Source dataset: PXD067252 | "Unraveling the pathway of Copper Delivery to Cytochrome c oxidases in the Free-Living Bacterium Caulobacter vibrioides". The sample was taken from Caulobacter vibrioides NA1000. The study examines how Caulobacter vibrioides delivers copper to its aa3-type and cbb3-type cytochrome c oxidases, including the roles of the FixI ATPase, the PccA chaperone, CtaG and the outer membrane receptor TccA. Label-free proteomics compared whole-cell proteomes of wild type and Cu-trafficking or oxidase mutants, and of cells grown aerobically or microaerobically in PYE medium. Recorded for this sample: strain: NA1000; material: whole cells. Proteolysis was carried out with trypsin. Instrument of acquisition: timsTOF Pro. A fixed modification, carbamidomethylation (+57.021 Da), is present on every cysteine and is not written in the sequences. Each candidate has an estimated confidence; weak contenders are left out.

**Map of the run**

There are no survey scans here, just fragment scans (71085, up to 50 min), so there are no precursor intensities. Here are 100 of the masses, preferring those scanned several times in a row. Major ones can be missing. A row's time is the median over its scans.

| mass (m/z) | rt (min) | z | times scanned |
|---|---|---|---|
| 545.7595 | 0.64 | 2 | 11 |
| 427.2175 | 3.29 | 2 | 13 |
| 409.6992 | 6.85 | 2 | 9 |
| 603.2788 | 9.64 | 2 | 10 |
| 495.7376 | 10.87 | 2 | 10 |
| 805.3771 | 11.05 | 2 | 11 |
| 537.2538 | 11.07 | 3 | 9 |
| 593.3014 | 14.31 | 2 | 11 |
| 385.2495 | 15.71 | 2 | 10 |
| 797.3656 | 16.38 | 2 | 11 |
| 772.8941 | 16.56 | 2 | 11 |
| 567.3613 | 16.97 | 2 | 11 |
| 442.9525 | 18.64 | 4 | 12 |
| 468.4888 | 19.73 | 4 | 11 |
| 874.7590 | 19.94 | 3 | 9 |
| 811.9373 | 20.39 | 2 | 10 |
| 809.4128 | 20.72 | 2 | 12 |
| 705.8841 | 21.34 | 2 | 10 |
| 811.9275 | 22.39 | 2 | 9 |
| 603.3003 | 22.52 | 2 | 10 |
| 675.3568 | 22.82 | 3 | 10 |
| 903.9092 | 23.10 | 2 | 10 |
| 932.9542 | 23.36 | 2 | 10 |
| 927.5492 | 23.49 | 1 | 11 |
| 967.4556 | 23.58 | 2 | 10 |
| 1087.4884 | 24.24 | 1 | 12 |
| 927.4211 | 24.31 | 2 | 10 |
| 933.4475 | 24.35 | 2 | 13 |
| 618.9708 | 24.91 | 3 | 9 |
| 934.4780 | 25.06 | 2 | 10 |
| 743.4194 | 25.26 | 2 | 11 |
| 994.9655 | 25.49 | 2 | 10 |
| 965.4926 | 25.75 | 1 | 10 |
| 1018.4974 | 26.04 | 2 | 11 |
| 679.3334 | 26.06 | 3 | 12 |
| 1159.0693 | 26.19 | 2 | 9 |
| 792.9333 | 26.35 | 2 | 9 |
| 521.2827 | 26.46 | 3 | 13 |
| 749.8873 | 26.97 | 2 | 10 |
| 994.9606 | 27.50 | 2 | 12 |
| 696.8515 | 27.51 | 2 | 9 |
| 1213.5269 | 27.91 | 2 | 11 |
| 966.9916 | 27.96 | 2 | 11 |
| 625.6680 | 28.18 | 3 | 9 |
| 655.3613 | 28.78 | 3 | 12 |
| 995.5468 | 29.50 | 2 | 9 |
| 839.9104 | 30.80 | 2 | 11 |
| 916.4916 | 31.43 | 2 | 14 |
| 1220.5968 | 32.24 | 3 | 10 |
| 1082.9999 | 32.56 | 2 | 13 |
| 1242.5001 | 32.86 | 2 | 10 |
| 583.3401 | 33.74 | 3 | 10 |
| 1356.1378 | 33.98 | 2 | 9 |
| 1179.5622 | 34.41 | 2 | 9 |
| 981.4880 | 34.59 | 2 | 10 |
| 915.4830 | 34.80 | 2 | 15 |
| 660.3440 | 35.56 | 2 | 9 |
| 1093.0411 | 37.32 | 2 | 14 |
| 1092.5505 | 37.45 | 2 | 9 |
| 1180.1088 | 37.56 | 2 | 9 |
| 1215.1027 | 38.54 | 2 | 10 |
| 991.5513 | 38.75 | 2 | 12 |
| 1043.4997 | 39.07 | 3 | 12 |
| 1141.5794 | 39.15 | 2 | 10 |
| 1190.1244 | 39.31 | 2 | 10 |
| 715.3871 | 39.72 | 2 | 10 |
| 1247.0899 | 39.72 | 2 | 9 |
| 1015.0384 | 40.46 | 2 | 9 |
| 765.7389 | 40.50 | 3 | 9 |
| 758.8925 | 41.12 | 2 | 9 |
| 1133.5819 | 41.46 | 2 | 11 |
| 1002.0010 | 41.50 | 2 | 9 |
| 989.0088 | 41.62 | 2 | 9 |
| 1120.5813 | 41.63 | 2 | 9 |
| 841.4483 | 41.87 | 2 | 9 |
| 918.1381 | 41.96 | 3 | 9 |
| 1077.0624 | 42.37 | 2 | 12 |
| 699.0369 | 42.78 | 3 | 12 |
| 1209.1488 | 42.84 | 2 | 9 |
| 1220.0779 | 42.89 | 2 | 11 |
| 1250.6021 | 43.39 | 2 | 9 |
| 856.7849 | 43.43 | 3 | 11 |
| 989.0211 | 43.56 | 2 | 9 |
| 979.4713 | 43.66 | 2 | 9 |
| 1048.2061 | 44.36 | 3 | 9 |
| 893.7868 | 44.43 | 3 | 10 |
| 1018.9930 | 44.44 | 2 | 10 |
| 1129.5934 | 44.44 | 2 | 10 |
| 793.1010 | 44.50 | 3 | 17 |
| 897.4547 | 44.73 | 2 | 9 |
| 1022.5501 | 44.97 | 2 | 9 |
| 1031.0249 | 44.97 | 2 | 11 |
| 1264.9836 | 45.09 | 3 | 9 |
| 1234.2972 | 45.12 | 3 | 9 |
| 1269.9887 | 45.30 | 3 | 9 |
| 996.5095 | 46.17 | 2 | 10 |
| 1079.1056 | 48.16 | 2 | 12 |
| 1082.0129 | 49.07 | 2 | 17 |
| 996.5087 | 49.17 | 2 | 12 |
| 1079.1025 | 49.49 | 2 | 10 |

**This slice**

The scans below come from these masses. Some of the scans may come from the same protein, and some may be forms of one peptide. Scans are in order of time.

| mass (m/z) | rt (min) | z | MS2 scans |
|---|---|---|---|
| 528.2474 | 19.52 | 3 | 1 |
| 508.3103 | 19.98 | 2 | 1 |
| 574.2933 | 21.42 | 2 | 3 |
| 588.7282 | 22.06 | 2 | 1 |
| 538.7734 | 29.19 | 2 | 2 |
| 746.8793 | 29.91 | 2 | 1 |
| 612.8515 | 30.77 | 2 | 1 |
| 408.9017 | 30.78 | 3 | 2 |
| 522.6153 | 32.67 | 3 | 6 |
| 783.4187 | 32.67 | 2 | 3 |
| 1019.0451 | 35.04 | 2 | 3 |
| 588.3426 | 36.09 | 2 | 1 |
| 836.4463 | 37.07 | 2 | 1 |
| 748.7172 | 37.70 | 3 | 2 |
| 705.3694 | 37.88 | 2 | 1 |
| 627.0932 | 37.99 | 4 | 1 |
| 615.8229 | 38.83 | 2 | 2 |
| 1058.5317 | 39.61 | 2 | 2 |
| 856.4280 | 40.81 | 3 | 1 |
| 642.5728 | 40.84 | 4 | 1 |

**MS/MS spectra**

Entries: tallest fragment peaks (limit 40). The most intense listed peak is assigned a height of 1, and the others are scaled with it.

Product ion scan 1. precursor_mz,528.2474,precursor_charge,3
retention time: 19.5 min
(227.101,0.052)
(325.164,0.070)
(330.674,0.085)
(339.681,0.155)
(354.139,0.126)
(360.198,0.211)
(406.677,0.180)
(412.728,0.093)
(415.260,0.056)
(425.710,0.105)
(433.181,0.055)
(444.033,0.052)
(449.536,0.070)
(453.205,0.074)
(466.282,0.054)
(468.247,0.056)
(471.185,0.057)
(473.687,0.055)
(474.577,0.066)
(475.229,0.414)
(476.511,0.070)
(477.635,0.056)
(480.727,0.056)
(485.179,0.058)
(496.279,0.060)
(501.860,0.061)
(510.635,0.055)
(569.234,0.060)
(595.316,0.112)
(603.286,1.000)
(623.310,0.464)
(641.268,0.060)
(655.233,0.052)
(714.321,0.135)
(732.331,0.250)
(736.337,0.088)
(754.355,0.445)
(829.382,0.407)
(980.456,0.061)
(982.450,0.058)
Call: GIVHSEMPEQDQGR
Chance of being right: 90%
Alternative assignments: none in contention
Assignments: {"y3": 360.198, "y4": 475.229, "y5": 603.286, "y6": 732.331, "y7": 829.382, "b6": 623.310, "b7": 754.355, "b9": 980.456, "y6-H2O": 714.321, "y7-NH3^2": 406.677, "b7-H2O": 736.337, "internal PE": 227.101, "internal HSE": 354.139, "internal HSEM": 485.179}

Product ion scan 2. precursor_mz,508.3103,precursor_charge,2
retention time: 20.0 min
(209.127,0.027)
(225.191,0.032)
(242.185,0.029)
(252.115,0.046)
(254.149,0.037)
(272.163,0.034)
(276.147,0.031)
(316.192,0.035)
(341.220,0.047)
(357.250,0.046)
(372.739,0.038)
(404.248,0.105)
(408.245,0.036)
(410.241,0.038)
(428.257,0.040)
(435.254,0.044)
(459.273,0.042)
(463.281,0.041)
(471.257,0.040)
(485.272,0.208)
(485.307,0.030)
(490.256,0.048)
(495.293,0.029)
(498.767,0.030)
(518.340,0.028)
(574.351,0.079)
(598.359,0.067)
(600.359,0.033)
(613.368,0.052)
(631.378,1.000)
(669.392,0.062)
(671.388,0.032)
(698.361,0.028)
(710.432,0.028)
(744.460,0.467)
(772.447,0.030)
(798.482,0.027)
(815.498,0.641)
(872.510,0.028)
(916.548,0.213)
Call: VTAIGGLKEK
Chance of being right: 99%
Alternative assignments: none in contention
Assignments: {"y3": 404.248, "y5": 574.351, "y6": 631.378, "y6^2": 316.192, "y7": 744.460, "y7^2": 372.739, "y8": 815.498, "y8^2": 408.245, "y9": 916.548, "b3": 272.163, "b9^2": 435.254, "y6-H2O": 613.368, "y8-NH3": 798.482, "b3-H2O": 254.149, "internal LK": 242.185, "internal IGGL": 341.220}

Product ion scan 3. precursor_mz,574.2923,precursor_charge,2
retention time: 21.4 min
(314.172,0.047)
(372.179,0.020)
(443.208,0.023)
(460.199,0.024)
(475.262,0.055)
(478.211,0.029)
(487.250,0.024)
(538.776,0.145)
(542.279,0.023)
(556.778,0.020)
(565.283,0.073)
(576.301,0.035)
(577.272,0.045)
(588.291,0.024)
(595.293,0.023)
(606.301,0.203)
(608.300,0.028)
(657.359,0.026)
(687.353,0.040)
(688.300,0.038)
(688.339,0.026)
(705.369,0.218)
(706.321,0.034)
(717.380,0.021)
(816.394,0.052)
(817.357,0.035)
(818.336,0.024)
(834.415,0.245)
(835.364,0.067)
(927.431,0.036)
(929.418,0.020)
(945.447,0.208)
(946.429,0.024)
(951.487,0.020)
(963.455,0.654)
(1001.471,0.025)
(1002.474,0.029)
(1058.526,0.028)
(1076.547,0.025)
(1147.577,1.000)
Call: ALEEVMRGDK
Chance of being right: 99%
Alternative assignments: none in contention
Assignments: {"y4": 475.262, "y5": 606.301, "y6": 705.369, "y7": 834.415, "y8": 963.455, "y9": 1076.547, "y9^2": 538.776, "b3": 314.172, "b4": 443.208, "b5": 542.279, "b9": 1001.471, "y5-H2O": 588.291, "y6-H2O": 687.353, "y6-NH3": 688.339, "y7-H2O": 816.394, "y8-H2O": 945.447, "y8-NH3": 946.429, "y9-H2O": 1058.526, "p-H2O^2": 565.283, "p": 1147.577, "internal LEE": 372.179, "internal MRGD": 460.199, "b9 13C": 1002.474}

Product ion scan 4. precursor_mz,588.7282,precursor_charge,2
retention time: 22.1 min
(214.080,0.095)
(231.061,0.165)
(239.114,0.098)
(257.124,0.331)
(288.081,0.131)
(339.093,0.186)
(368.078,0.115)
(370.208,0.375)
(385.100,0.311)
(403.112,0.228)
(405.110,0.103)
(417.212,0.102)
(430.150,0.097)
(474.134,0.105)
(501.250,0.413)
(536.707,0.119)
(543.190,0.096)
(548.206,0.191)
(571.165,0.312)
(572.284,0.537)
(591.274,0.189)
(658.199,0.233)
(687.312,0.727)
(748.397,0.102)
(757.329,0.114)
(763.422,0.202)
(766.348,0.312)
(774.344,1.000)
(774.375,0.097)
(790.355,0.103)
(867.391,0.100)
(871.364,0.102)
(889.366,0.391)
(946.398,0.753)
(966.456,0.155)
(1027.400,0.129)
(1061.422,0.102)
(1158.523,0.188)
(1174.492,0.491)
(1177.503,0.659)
Call: DDGDSDAMLTH
Chance of being right: 99%
Alternative assignments: none in contention
Assignments: {"y2": 257.124, "y3": 370.208, "y4": 501.250, "y5": 572.284, "y6": 687.312, "y7": 774.344, "y8": 889.366, "y9": 946.398, "y10": 1061.422, "b2": 231.061, "b3": 288.081, "b4": 403.112, "y2-H2O": 239.114, "y8-H2O": 871.364, "b4-H2O": 385.100, "b7-H2O": 658.199}

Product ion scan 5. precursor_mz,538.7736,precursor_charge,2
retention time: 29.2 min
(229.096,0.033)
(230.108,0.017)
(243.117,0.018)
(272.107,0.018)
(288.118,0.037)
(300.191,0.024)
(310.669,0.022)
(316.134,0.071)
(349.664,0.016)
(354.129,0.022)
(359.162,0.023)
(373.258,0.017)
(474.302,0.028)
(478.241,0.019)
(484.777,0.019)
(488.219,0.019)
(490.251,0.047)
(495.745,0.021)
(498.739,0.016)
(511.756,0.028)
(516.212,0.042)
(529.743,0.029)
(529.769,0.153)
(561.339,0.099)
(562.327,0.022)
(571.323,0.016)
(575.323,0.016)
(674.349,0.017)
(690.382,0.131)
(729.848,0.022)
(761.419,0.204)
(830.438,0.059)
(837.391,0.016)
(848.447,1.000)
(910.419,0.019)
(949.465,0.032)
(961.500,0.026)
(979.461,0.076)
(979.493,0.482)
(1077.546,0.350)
Call: PMSAESTVVR
Chance of being right: 99%
Alternative assignments: none in contention
Assignments: {"y3": 373.258, "y4": 474.302, "y5": 561.339, "y6": 690.382, "y7": 761.419, "y8": 848.447, "y9": 979.493, "y9^2": 490.251, "b3": 316.134, "b5": 516.212, "y8-H2O": 830.438, "a5": 488.219, "p-H2O^2": 529.769, "internal TVV": 300.191}

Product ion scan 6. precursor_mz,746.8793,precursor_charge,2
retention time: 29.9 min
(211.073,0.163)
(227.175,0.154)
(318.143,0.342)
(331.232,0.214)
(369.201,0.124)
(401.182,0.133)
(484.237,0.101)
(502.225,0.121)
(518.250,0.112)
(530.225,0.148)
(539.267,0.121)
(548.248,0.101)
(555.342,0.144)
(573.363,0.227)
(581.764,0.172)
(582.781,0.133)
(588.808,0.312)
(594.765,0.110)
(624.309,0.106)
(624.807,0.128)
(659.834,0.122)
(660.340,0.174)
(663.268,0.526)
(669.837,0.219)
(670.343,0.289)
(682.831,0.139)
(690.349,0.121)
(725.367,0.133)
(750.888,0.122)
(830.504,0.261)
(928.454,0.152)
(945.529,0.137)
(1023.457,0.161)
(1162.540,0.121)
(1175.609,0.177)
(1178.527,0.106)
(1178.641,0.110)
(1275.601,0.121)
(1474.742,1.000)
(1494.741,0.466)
Call: PGYTEDEKLEIAK
Chance of being right: 99%
Alternative assignments: none in contention
Assignments: {"y3": 331.232, "y5": 573.363, "y7": 830.504, "y8": 945.529, "y10": 1175.609, "y11^2": 669.837, "b3": 318.143, "b6": 663.268, "b10": 1162.540, "b10^2": 581.764, "b11": 1275.601, "y5-H2O": 555.342, "b4-H2O": 401.182, "b5-H2O": 530.225, "y11^2 13C": 670.343}

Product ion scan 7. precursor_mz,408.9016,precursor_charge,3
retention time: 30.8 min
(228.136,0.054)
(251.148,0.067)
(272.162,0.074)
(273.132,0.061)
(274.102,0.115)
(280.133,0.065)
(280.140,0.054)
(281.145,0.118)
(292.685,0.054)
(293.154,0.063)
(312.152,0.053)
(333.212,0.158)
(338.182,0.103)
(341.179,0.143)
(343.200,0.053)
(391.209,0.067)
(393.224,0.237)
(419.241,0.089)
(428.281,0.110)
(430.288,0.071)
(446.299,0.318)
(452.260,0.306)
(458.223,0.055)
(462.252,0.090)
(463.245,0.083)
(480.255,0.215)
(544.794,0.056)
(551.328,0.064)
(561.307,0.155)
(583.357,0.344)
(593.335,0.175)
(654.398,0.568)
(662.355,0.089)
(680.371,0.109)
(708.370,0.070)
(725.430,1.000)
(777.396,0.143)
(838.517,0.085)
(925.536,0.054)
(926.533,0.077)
Call: LADSIAAHLSVK
Chance of being right: 99%
Alternative assignments: none in contention
Assignments: {"y3": 333.212, "y4": 446.299, "y5": 583.357, "y6": 654.398, "y7": 725.430, "y8": 838.517, "y9": 925.536, "y4-H2O": 428.281, "a3": 272.162, "internal HL": 251.148, "internal ADS": 274.102, "internal AAH": 280.140, "internal HLS": 338.182, "internal SIAA": 343.200, "internal IAAH": 393.224}

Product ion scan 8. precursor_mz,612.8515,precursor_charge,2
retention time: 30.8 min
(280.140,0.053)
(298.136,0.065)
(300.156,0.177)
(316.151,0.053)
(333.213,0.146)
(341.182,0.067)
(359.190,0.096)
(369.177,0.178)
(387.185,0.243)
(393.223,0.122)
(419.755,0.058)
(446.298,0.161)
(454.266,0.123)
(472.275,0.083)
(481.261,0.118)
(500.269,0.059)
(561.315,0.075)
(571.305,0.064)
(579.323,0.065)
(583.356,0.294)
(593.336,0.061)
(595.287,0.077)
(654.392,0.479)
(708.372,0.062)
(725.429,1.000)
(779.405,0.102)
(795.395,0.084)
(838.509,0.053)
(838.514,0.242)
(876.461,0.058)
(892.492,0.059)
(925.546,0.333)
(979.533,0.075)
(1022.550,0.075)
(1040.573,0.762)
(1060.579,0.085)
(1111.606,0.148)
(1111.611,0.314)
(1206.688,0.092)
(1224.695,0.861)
Same neutral mass as scan 7, in a different charge state and at about the same time. Shared peaks include that scan's y3, y4, y5, y6, y7, y8 and y9.
Call: LADSIAAHLSVK
Chance of being right: 99%
Alternative assignments: none in contention
Assignments: {"y3": 333.213, "y4": 446.298, "y5": 583.356, "y6": 654.392, "y7": 725.429, "y8": 838.514, "y9": 925.546, "y10": 1040.573, "y11": 1111.611, "b3": 300.156, "b4": 387.185, "b5": 500.269, "b6": 571.305, "b8": 779.405, "b9": 892.492, "y9-H2O^2": 454.266, "b4-H2O": 369.177, "b10-H2O^2": 481.261, "b11-H2O": 1060.579, "a4": 359.190, "a5": 472.275, "p": 1224.695, "internal AAH": 280.140, "internal DSI": 316.151, "internal IAAH": 393.223}

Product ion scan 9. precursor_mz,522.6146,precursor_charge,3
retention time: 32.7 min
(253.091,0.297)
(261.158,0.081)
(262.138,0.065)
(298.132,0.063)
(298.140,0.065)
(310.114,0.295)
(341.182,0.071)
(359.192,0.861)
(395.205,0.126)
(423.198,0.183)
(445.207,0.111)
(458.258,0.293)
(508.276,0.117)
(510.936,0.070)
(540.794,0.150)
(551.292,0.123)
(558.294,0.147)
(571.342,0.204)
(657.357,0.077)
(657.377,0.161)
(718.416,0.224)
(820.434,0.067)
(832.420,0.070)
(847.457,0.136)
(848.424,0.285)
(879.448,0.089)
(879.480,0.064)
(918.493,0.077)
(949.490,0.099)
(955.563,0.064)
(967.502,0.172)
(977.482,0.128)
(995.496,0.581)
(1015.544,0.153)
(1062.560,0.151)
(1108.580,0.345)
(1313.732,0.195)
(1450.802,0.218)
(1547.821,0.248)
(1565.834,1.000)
Call: DHGLKPAEFIVPDK
Chance of being right: 99%
Alternative assignments: none in contention
Assignments: {"y2": 262.138, "y3": 359.192, "y4": 458.258, "y5": 571.342, "y6": 718.416, "y7": 847.457, "y8": 918.493, "y9": 1015.544, "y9^2": 508.276, "y12": 1313.732, "y12^2": 657.377, "y13": 1450.802, "b2": 253.091, "b3": 310.114, "b4": 423.198, "b5": 551.292, "b8": 848.424, "b9": 995.496, "b10": 1108.580, "y3-H2O": 341.182, "b9-H2O": 977.482, "a4": 395.205, "a8": 820.434, "a9": 967.502, "p": 1565.834, "internal FI": 261.158, "internal PAE": 298.140, "internal PAEF": 445.207, "internal PAEFI": 558.294, "internal PAEFIV": 657.357}

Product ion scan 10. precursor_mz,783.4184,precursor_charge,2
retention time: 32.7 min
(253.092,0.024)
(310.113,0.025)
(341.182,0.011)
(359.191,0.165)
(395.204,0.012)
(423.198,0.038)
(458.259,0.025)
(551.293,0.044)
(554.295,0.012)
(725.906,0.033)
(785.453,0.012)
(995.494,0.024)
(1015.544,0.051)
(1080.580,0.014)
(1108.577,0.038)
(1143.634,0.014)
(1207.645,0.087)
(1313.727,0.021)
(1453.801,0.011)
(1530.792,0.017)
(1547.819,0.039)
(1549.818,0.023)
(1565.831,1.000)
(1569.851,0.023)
Same neutral mass as scan 9, at another charge and at about the same time. The peaks in common include that scan's b3, b4, b5, b9, b10, y3, y4 and y9.
Call: DHGLKPAEFIVPDK
Chance of being right: 99%
Alternative assignments: none in contention
Assignments: {"y3": 359.191, "y4": 458.259, "y9": 1015.544, "y10": 1143.634, "y13^2": 725.906, "b2": 253.092, "b3": 310.113, "b4": 423.198, "b5": 551.293, "b9": 995.494, "b10": 1108.577, "b11": 1207.645, "y3-H2O": 341.182, "a4": 395.204, "a10": 1080.580, "p": 1565.831}

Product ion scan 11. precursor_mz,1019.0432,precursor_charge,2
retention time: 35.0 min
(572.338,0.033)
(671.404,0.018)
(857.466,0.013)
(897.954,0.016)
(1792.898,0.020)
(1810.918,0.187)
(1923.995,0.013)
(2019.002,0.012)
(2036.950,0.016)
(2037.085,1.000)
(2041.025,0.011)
Call: LIPQENEKDLADVPQTVK
Chance of being right: 90%
Alternative assignments: none in contention
Assignments: {"y5": 572.338, "y6": 671.404, "y8": 857.466, "y16": 1810.918, "y17": 1923.995, "y16-H2O": 1792.898, "p": 2037.085}

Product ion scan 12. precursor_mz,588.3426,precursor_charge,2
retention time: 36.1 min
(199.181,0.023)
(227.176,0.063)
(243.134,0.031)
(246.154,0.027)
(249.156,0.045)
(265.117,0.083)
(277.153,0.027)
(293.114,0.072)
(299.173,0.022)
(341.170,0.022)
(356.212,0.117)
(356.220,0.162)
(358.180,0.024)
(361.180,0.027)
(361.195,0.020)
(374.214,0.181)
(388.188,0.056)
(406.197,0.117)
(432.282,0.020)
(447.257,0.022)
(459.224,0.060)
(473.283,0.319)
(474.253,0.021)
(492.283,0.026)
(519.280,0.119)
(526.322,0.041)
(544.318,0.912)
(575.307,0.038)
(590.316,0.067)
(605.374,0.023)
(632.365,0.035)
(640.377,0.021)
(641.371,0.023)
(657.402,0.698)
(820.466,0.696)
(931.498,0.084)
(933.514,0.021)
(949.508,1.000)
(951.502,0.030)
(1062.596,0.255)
Call: ILEYLAVQAR
Chance of being right: 99%
Alternative assignments: none in contention
Assignments: {"y2": 246.154, "y3": 374.214, "y4": 473.283, "y5": 544.318, "y6": 657.402, "y7": 820.466, "y8": 949.508, "y9": 1062.596, "b2": 227.176, "b3": 356.220, "b4": 519.280, "b5": 632.365, "y6-NH3": 640.377, "y8-H2O": 931.498, "a2": 199.181, "internal LE": 243.134, "internal EY-CO": 265.117, "internal YL": 277.153, "internal EY": 293.114, "internal AVQ": 299.173, "internal LEY-H2O": 388.188, "internal LEY": 406.197, "internal YLAV": 447.257}

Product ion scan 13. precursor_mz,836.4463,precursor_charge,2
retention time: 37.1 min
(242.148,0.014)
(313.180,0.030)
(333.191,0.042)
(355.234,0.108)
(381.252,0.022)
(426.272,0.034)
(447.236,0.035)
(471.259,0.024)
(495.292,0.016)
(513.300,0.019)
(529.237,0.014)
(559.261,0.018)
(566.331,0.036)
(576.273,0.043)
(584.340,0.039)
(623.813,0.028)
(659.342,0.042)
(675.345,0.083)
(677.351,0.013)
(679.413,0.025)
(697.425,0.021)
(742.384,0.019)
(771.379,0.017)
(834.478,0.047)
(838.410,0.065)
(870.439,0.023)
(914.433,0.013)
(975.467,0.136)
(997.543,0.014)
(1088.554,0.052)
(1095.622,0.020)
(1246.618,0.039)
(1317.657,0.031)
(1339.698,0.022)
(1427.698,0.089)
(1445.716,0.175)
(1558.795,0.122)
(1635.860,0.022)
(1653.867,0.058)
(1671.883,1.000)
Call: ILQASALHYVENWK
Chance of being right: 99%
Alternative assignments: none in contention
Assignments: {"y2": 333.191, "y3": 447.236, "y4": 576.273, "y5": 675.345, "y6": 838.410, "y7": 975.467, "y8": 1088.554, "y10": 1246.618, "y10^2": 623.813, "y11": 1317.657, "y12": 1445.716, "y13": 1558.795, "b3": 355.234, "b4": 426.272, "b5": 513.300, "b6": 584.340, "b7": 697.425, "b8": 834.478, "b9": 997.543, "b12": 1339.698, "y12-H2O": 1427.698, "b5-H2O": 495.292, "b6-H2O": 566.331, "b7-H2O": 679.413, "p": 1671.883, "internal LQ": 242.148, "internal HYVE": 529.237}

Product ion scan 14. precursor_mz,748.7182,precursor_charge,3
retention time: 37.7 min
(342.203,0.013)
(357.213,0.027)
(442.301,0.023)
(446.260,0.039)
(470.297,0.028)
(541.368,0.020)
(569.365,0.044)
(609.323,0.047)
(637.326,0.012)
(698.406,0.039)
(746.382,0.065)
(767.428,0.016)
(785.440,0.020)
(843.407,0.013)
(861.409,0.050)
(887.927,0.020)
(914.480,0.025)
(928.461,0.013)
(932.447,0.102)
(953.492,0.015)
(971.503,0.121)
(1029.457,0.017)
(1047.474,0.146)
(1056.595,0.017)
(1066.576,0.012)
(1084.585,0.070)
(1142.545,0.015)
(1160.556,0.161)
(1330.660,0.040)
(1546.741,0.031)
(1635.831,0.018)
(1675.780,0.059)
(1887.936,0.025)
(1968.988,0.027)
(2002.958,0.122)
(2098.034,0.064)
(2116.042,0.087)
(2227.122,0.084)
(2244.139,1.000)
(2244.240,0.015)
Call: KIDLVESEGILDADHYGLEK
Chance of being right: 99%
Alternative assignments: none in contention
Assignments: {"y4": 446.260, "y5": 609.323, "y6": 746.382, "y7": 861.409, "y8": 932.447, "y9": 1047.474, "y10": 1160.556, "y11^2": 637.326, "y12": 1330.660, "y14": 1546.741, "y15": 1675.780, "y16^2": 887.927, "y17": 1887.936, "y18": 2002.958, "y19": 2116.042, "b3": 357.213, "b4": 470.297, "b5": 569.365, "b6": 698.406, "b7": 785.440, "b8": 914.480, "b9": 971.503, "b10": 1084.585, "b15": 1635.831, "b17^2": 928.461, "b18": 1968.988, "b19": 2098.034, "y9-H2O": 1029.457, "y10-H2O": 1142.545, "b7-H2O": 767.428, "b9-H2O": 953.492, "b10-H2O": 1066.576, "a4": 442.301, "a5": 541.368, "a10": 1056.595, "p": 2244.139, "internal IDL": 342.203}

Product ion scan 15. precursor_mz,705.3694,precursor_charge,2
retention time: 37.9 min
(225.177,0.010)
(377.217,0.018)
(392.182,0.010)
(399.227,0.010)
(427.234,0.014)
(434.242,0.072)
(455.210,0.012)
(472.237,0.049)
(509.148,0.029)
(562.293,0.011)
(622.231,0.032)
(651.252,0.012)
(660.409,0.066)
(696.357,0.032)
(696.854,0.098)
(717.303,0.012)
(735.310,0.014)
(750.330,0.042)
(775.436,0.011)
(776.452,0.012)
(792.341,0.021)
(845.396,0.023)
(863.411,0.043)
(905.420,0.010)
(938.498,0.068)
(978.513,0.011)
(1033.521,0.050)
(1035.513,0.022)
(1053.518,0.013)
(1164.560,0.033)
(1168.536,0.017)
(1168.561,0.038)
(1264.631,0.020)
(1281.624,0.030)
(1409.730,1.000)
Call: KLDDYDLIGMVK
Chance of being right: 99%
Alternative assignments: none in contention
Assignments: {"y3": 377.217, "y4": 434.242, "y6": 660.409, "y7": 775.436, "y8": 938.498, "y9": 1053.518, "y10": 1168.561, "y11": 1281.624, "b4": 472.237, "b6": 750.330, "b7": 863.411, "b9": 1033.521, "b10": 1164.560, "y9-H2O": 1035.513, "y11-NH3": 1264.631, "b4-NH3": 455.210, "b7-H2O": 845.396, "p-H2O^2": 696.357, "p-NH3^2": 696.854, "p": 1409.730, "internal YDL": 392.182, "internal DDYD": 509.148}

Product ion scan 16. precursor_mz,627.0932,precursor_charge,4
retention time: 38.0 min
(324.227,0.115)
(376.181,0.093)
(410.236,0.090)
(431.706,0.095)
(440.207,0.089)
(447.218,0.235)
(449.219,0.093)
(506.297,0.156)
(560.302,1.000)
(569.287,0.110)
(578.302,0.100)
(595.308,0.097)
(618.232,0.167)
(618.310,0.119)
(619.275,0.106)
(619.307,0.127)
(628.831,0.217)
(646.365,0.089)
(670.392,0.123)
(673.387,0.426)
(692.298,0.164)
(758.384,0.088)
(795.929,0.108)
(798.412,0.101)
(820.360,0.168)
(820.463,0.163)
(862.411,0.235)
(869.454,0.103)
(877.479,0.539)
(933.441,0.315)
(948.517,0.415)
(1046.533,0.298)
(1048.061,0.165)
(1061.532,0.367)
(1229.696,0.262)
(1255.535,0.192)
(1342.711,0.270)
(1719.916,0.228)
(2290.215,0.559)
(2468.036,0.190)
Call: SKPVNEHDQLKPALAGFIIANDK
Chance of being right: 90%
Alternative assignments: none in contention
Assignments: {"y3": 376.181, "y4": 447.218, "y5": 560.302, "y6": 673.387, "y7": 820.463, "y8": 877.479, "y9": 948.517, "y12": 1229.696, "y21": 2290.215, "y13-H2O^2": 670.392, "internal PVNEHD": 692.298}

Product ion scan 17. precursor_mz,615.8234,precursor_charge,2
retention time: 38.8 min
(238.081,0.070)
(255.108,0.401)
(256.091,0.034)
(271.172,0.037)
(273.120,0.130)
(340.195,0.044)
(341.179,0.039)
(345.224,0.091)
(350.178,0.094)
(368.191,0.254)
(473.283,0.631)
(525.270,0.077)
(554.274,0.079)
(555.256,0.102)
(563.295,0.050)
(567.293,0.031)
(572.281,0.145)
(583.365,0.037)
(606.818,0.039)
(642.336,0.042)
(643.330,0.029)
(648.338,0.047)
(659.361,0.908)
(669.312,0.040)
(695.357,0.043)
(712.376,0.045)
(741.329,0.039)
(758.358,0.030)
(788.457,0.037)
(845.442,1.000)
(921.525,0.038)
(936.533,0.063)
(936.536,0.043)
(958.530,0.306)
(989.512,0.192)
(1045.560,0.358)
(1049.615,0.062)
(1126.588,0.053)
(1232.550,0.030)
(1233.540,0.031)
Call: NASIWWGAVAR
Chance of being right: 99%
Alternative assignments: none in contention
Assignments: {"y3": 345.224, "y5": 473.283, "y6": 659.361, "y7": 845.442, "y8": 958.530, "y9": 1045.560, "b3": 273.120, "b5": 572.281, "b6": 758.358, "y6-NH3": 642.336, "b3-H2O": 255.108, "b3-NH3": 256.091, "b4-H2O": 368.191, "b5-H2O": 554.274, "b5-NH3": 555.256, "b6-NH3": 741.329, "p-H2O^2": 606.818}

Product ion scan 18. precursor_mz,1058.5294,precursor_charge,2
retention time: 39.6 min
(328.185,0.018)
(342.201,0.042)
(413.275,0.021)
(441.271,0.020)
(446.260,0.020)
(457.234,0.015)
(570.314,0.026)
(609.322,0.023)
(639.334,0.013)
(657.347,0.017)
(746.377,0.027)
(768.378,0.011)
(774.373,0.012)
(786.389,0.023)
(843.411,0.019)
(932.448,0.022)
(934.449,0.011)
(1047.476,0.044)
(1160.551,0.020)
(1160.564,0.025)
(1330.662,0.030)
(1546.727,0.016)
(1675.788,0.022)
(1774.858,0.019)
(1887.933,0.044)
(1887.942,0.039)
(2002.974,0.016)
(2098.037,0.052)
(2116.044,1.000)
Against scan 14, the neutral mass is about 128.09 Da lighter. Shared peaks include scan 14's y8, y9, y10, y12, y14, y15, y17 and y18. Shifted by that mass: scan 14's b4 to 342.201 (b3 here), b5 to 441.271 (b4 here), b6 to 570.314 (b5 here), b7 to 657.347 (b6 here), b8 to 786.389 (b7 here).
Call: IDLVESEGILDADHYGLEK
Chance of being right: 99%
Alternative assignments: none in contention
Assignments: {"y4": 446.260, "y5": 609.322, "y6": 746.377, "y8": 932.448, "y9": 1047.476, "y10": 1160.564, "y12": 1330.662, "y14": 1546.727, "y15": 1675.788, "y16": 1774.858, "y17": 1887.933, "y18": 2002.974, "b3": 342.201, "b4": 441.271, "b5": 570.314, "b6": 657.347, "b7": 786.389, "b8": 843.411, "b6-H2O": 639.334, "b7-H2O": 768.378, "a4": 413.275, "p": 2116.044, "internal DLV": 328.185}

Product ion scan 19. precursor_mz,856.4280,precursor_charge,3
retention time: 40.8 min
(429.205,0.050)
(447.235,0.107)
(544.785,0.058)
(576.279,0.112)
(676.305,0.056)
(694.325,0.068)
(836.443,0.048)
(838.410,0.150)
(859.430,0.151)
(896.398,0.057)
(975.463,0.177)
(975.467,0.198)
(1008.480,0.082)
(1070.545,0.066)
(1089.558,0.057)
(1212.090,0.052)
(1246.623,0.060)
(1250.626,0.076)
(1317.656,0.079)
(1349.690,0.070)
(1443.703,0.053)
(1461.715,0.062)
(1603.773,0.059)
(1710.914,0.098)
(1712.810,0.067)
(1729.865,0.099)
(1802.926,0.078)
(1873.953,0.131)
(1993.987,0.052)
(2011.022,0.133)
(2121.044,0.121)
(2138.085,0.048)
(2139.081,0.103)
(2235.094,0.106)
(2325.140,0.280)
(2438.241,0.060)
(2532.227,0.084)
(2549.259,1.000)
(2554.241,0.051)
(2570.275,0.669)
Compared with scan 13, this peptide measures about 895.38 Da heavier. Recurring here: scan 13's y3, y4, y6, y7, y10 and y11. Shifted by that mass: scan 13's b3 to 1250.626 (b11 here), b8 to 1729.865 (b16 here), b12 to 2235.094 (b20 here).
Call: EIGEQHAMILQASALHYVENWK
Chance of being right: 99%
Alternative assignments: none in contention
Assignments: {"y3": 447.235, "y4": 576.279, "y6": 838.410, "y7": 975.467, "y8^2": 544.785, "y10": 1246.623, "y11": 1317.656, "y14^2": 836.443, "y15": 1802.926, "y16": 1873.953, "y17": 2011.022, "y18": 2139.081, "y20": 2325.140, "y21": 2438.241, "b4": 429.205, "b6": 694.325, "b8": 896.398, "b11": 1250.626, "b16": 1729.865, "b19": 2121.044, "b20": 2235.094, "y8-H2O": 1070.545, "y17-NH3": 1993.987, "b6-H2O": 676.305, "b14-H2O": 1461.715}

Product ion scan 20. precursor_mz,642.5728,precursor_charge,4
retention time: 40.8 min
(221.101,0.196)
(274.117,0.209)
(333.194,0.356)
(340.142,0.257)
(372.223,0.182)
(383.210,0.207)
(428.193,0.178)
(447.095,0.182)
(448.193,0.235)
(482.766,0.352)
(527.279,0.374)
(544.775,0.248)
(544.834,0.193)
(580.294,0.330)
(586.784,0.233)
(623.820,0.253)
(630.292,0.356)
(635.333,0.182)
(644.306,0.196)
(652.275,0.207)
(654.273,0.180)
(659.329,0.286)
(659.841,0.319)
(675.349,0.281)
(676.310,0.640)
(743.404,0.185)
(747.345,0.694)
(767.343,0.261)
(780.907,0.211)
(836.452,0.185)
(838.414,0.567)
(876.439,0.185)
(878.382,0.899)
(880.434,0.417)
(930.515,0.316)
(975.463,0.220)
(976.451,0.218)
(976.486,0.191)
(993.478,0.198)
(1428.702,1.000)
The same neutral mass as scan 19, at another charge and at about the same time. Shared peaks include that scan's y6, y7, y8^2 and y14^2.
Call: EIGEQHAMILQASALHYVENWK
Chance of being right: 90%
Alternative assignments: none in contention
Assignments: {"y2": 333.194, "y5": 675.349, "y6": 838.414, "y7": 975.463, "y8^2": 544.775, "y9^2": 580.294, "y10^2": 623.820, "y11^2": 659.329, "y14^2": 836.452, "y12-NH3": 1428.702, "b6-H2O": 676.310, "b7-H2O": 747.345, "b8-H2O": 878.382}

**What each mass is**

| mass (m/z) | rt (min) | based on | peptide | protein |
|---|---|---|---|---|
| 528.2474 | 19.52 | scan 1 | GIVHSEMPEQDQGR | CC_0481 |
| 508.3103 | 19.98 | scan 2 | VTAIGGLKEK | lon |
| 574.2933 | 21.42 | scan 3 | ALEEVMRGDK | lon |
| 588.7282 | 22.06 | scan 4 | DDGDSDAMLTH | lon |
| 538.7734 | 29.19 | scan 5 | PMSAESTVVR | lon |
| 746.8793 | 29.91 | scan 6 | PGYTEDEKLEIAK | lon |
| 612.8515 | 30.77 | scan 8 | LADSIAAHLSVK | lon |
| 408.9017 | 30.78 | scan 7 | LADSIAAHLSVK | lon |
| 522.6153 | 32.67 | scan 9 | DHGLKPAEFIVPDK | lon |
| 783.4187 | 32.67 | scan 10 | DHGLKPAEFIVPDK | lon |
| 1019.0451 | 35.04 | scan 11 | LIPQENEKDLADVPQTVK | lon |
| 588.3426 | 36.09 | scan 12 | ILEYLAVQAR | lon |
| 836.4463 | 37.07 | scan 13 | ILQASALHYVENWK | Gamma carbonic anhydrase family protein (A0A0H3CCX8) |
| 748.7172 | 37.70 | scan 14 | KIDLVESEGILDADHYGLEK | lon |
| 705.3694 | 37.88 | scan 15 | KLDDYDLIGMVK | GumN superfamily protein (A0A0H3C4G8) |
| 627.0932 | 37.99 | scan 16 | SKPVNEHDQLKPALAGFIIANDK | GumN superfamily protein (A0A0H3C4G8) |
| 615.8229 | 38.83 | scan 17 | NASIWWGAVAR | Gamma carbonic anhydrase family protein (A0A0H3CCX8) |
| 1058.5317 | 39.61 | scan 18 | IDLVESEGILDADHYGLEK | lon |
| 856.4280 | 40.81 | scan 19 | EIGEQHAMILQASALHYVENWK | Gamma carbonic anhydrase family protein (A0A0H3CCX8) |
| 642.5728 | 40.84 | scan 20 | EIGEQHAMILQASALHYVENWK | Gamma carbonic anhydrase family protein (A0A0H3CCX8) |

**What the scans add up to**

- Scans 2, 3, 4, 5, 6, 7, 8, 9, 10, 11, 12, 14 and 18: 11 peptides of Lon protease (lon, B8GX12). These scans cover residues 35-44, 161-172, 279-288, 306-325, 330-339, 487-499, 509-522, 708-717, 730-747 and 789-799 of its 799 residues.
- Scans 13, 17, 19 and 20: 3 peptides of Gamma carbonic anhydrase family protein (CCNA_02726, A0A0H3CCX8). These scans cover residues 36-46 and 145-166 of its 176 residues.
- Scans 15 and 16: 2 peptides of GumN superfamily protein (CCNA_00732, A0A0H3C4G8). These scans cover residues 170-192 and 224-235 of its 350 residues.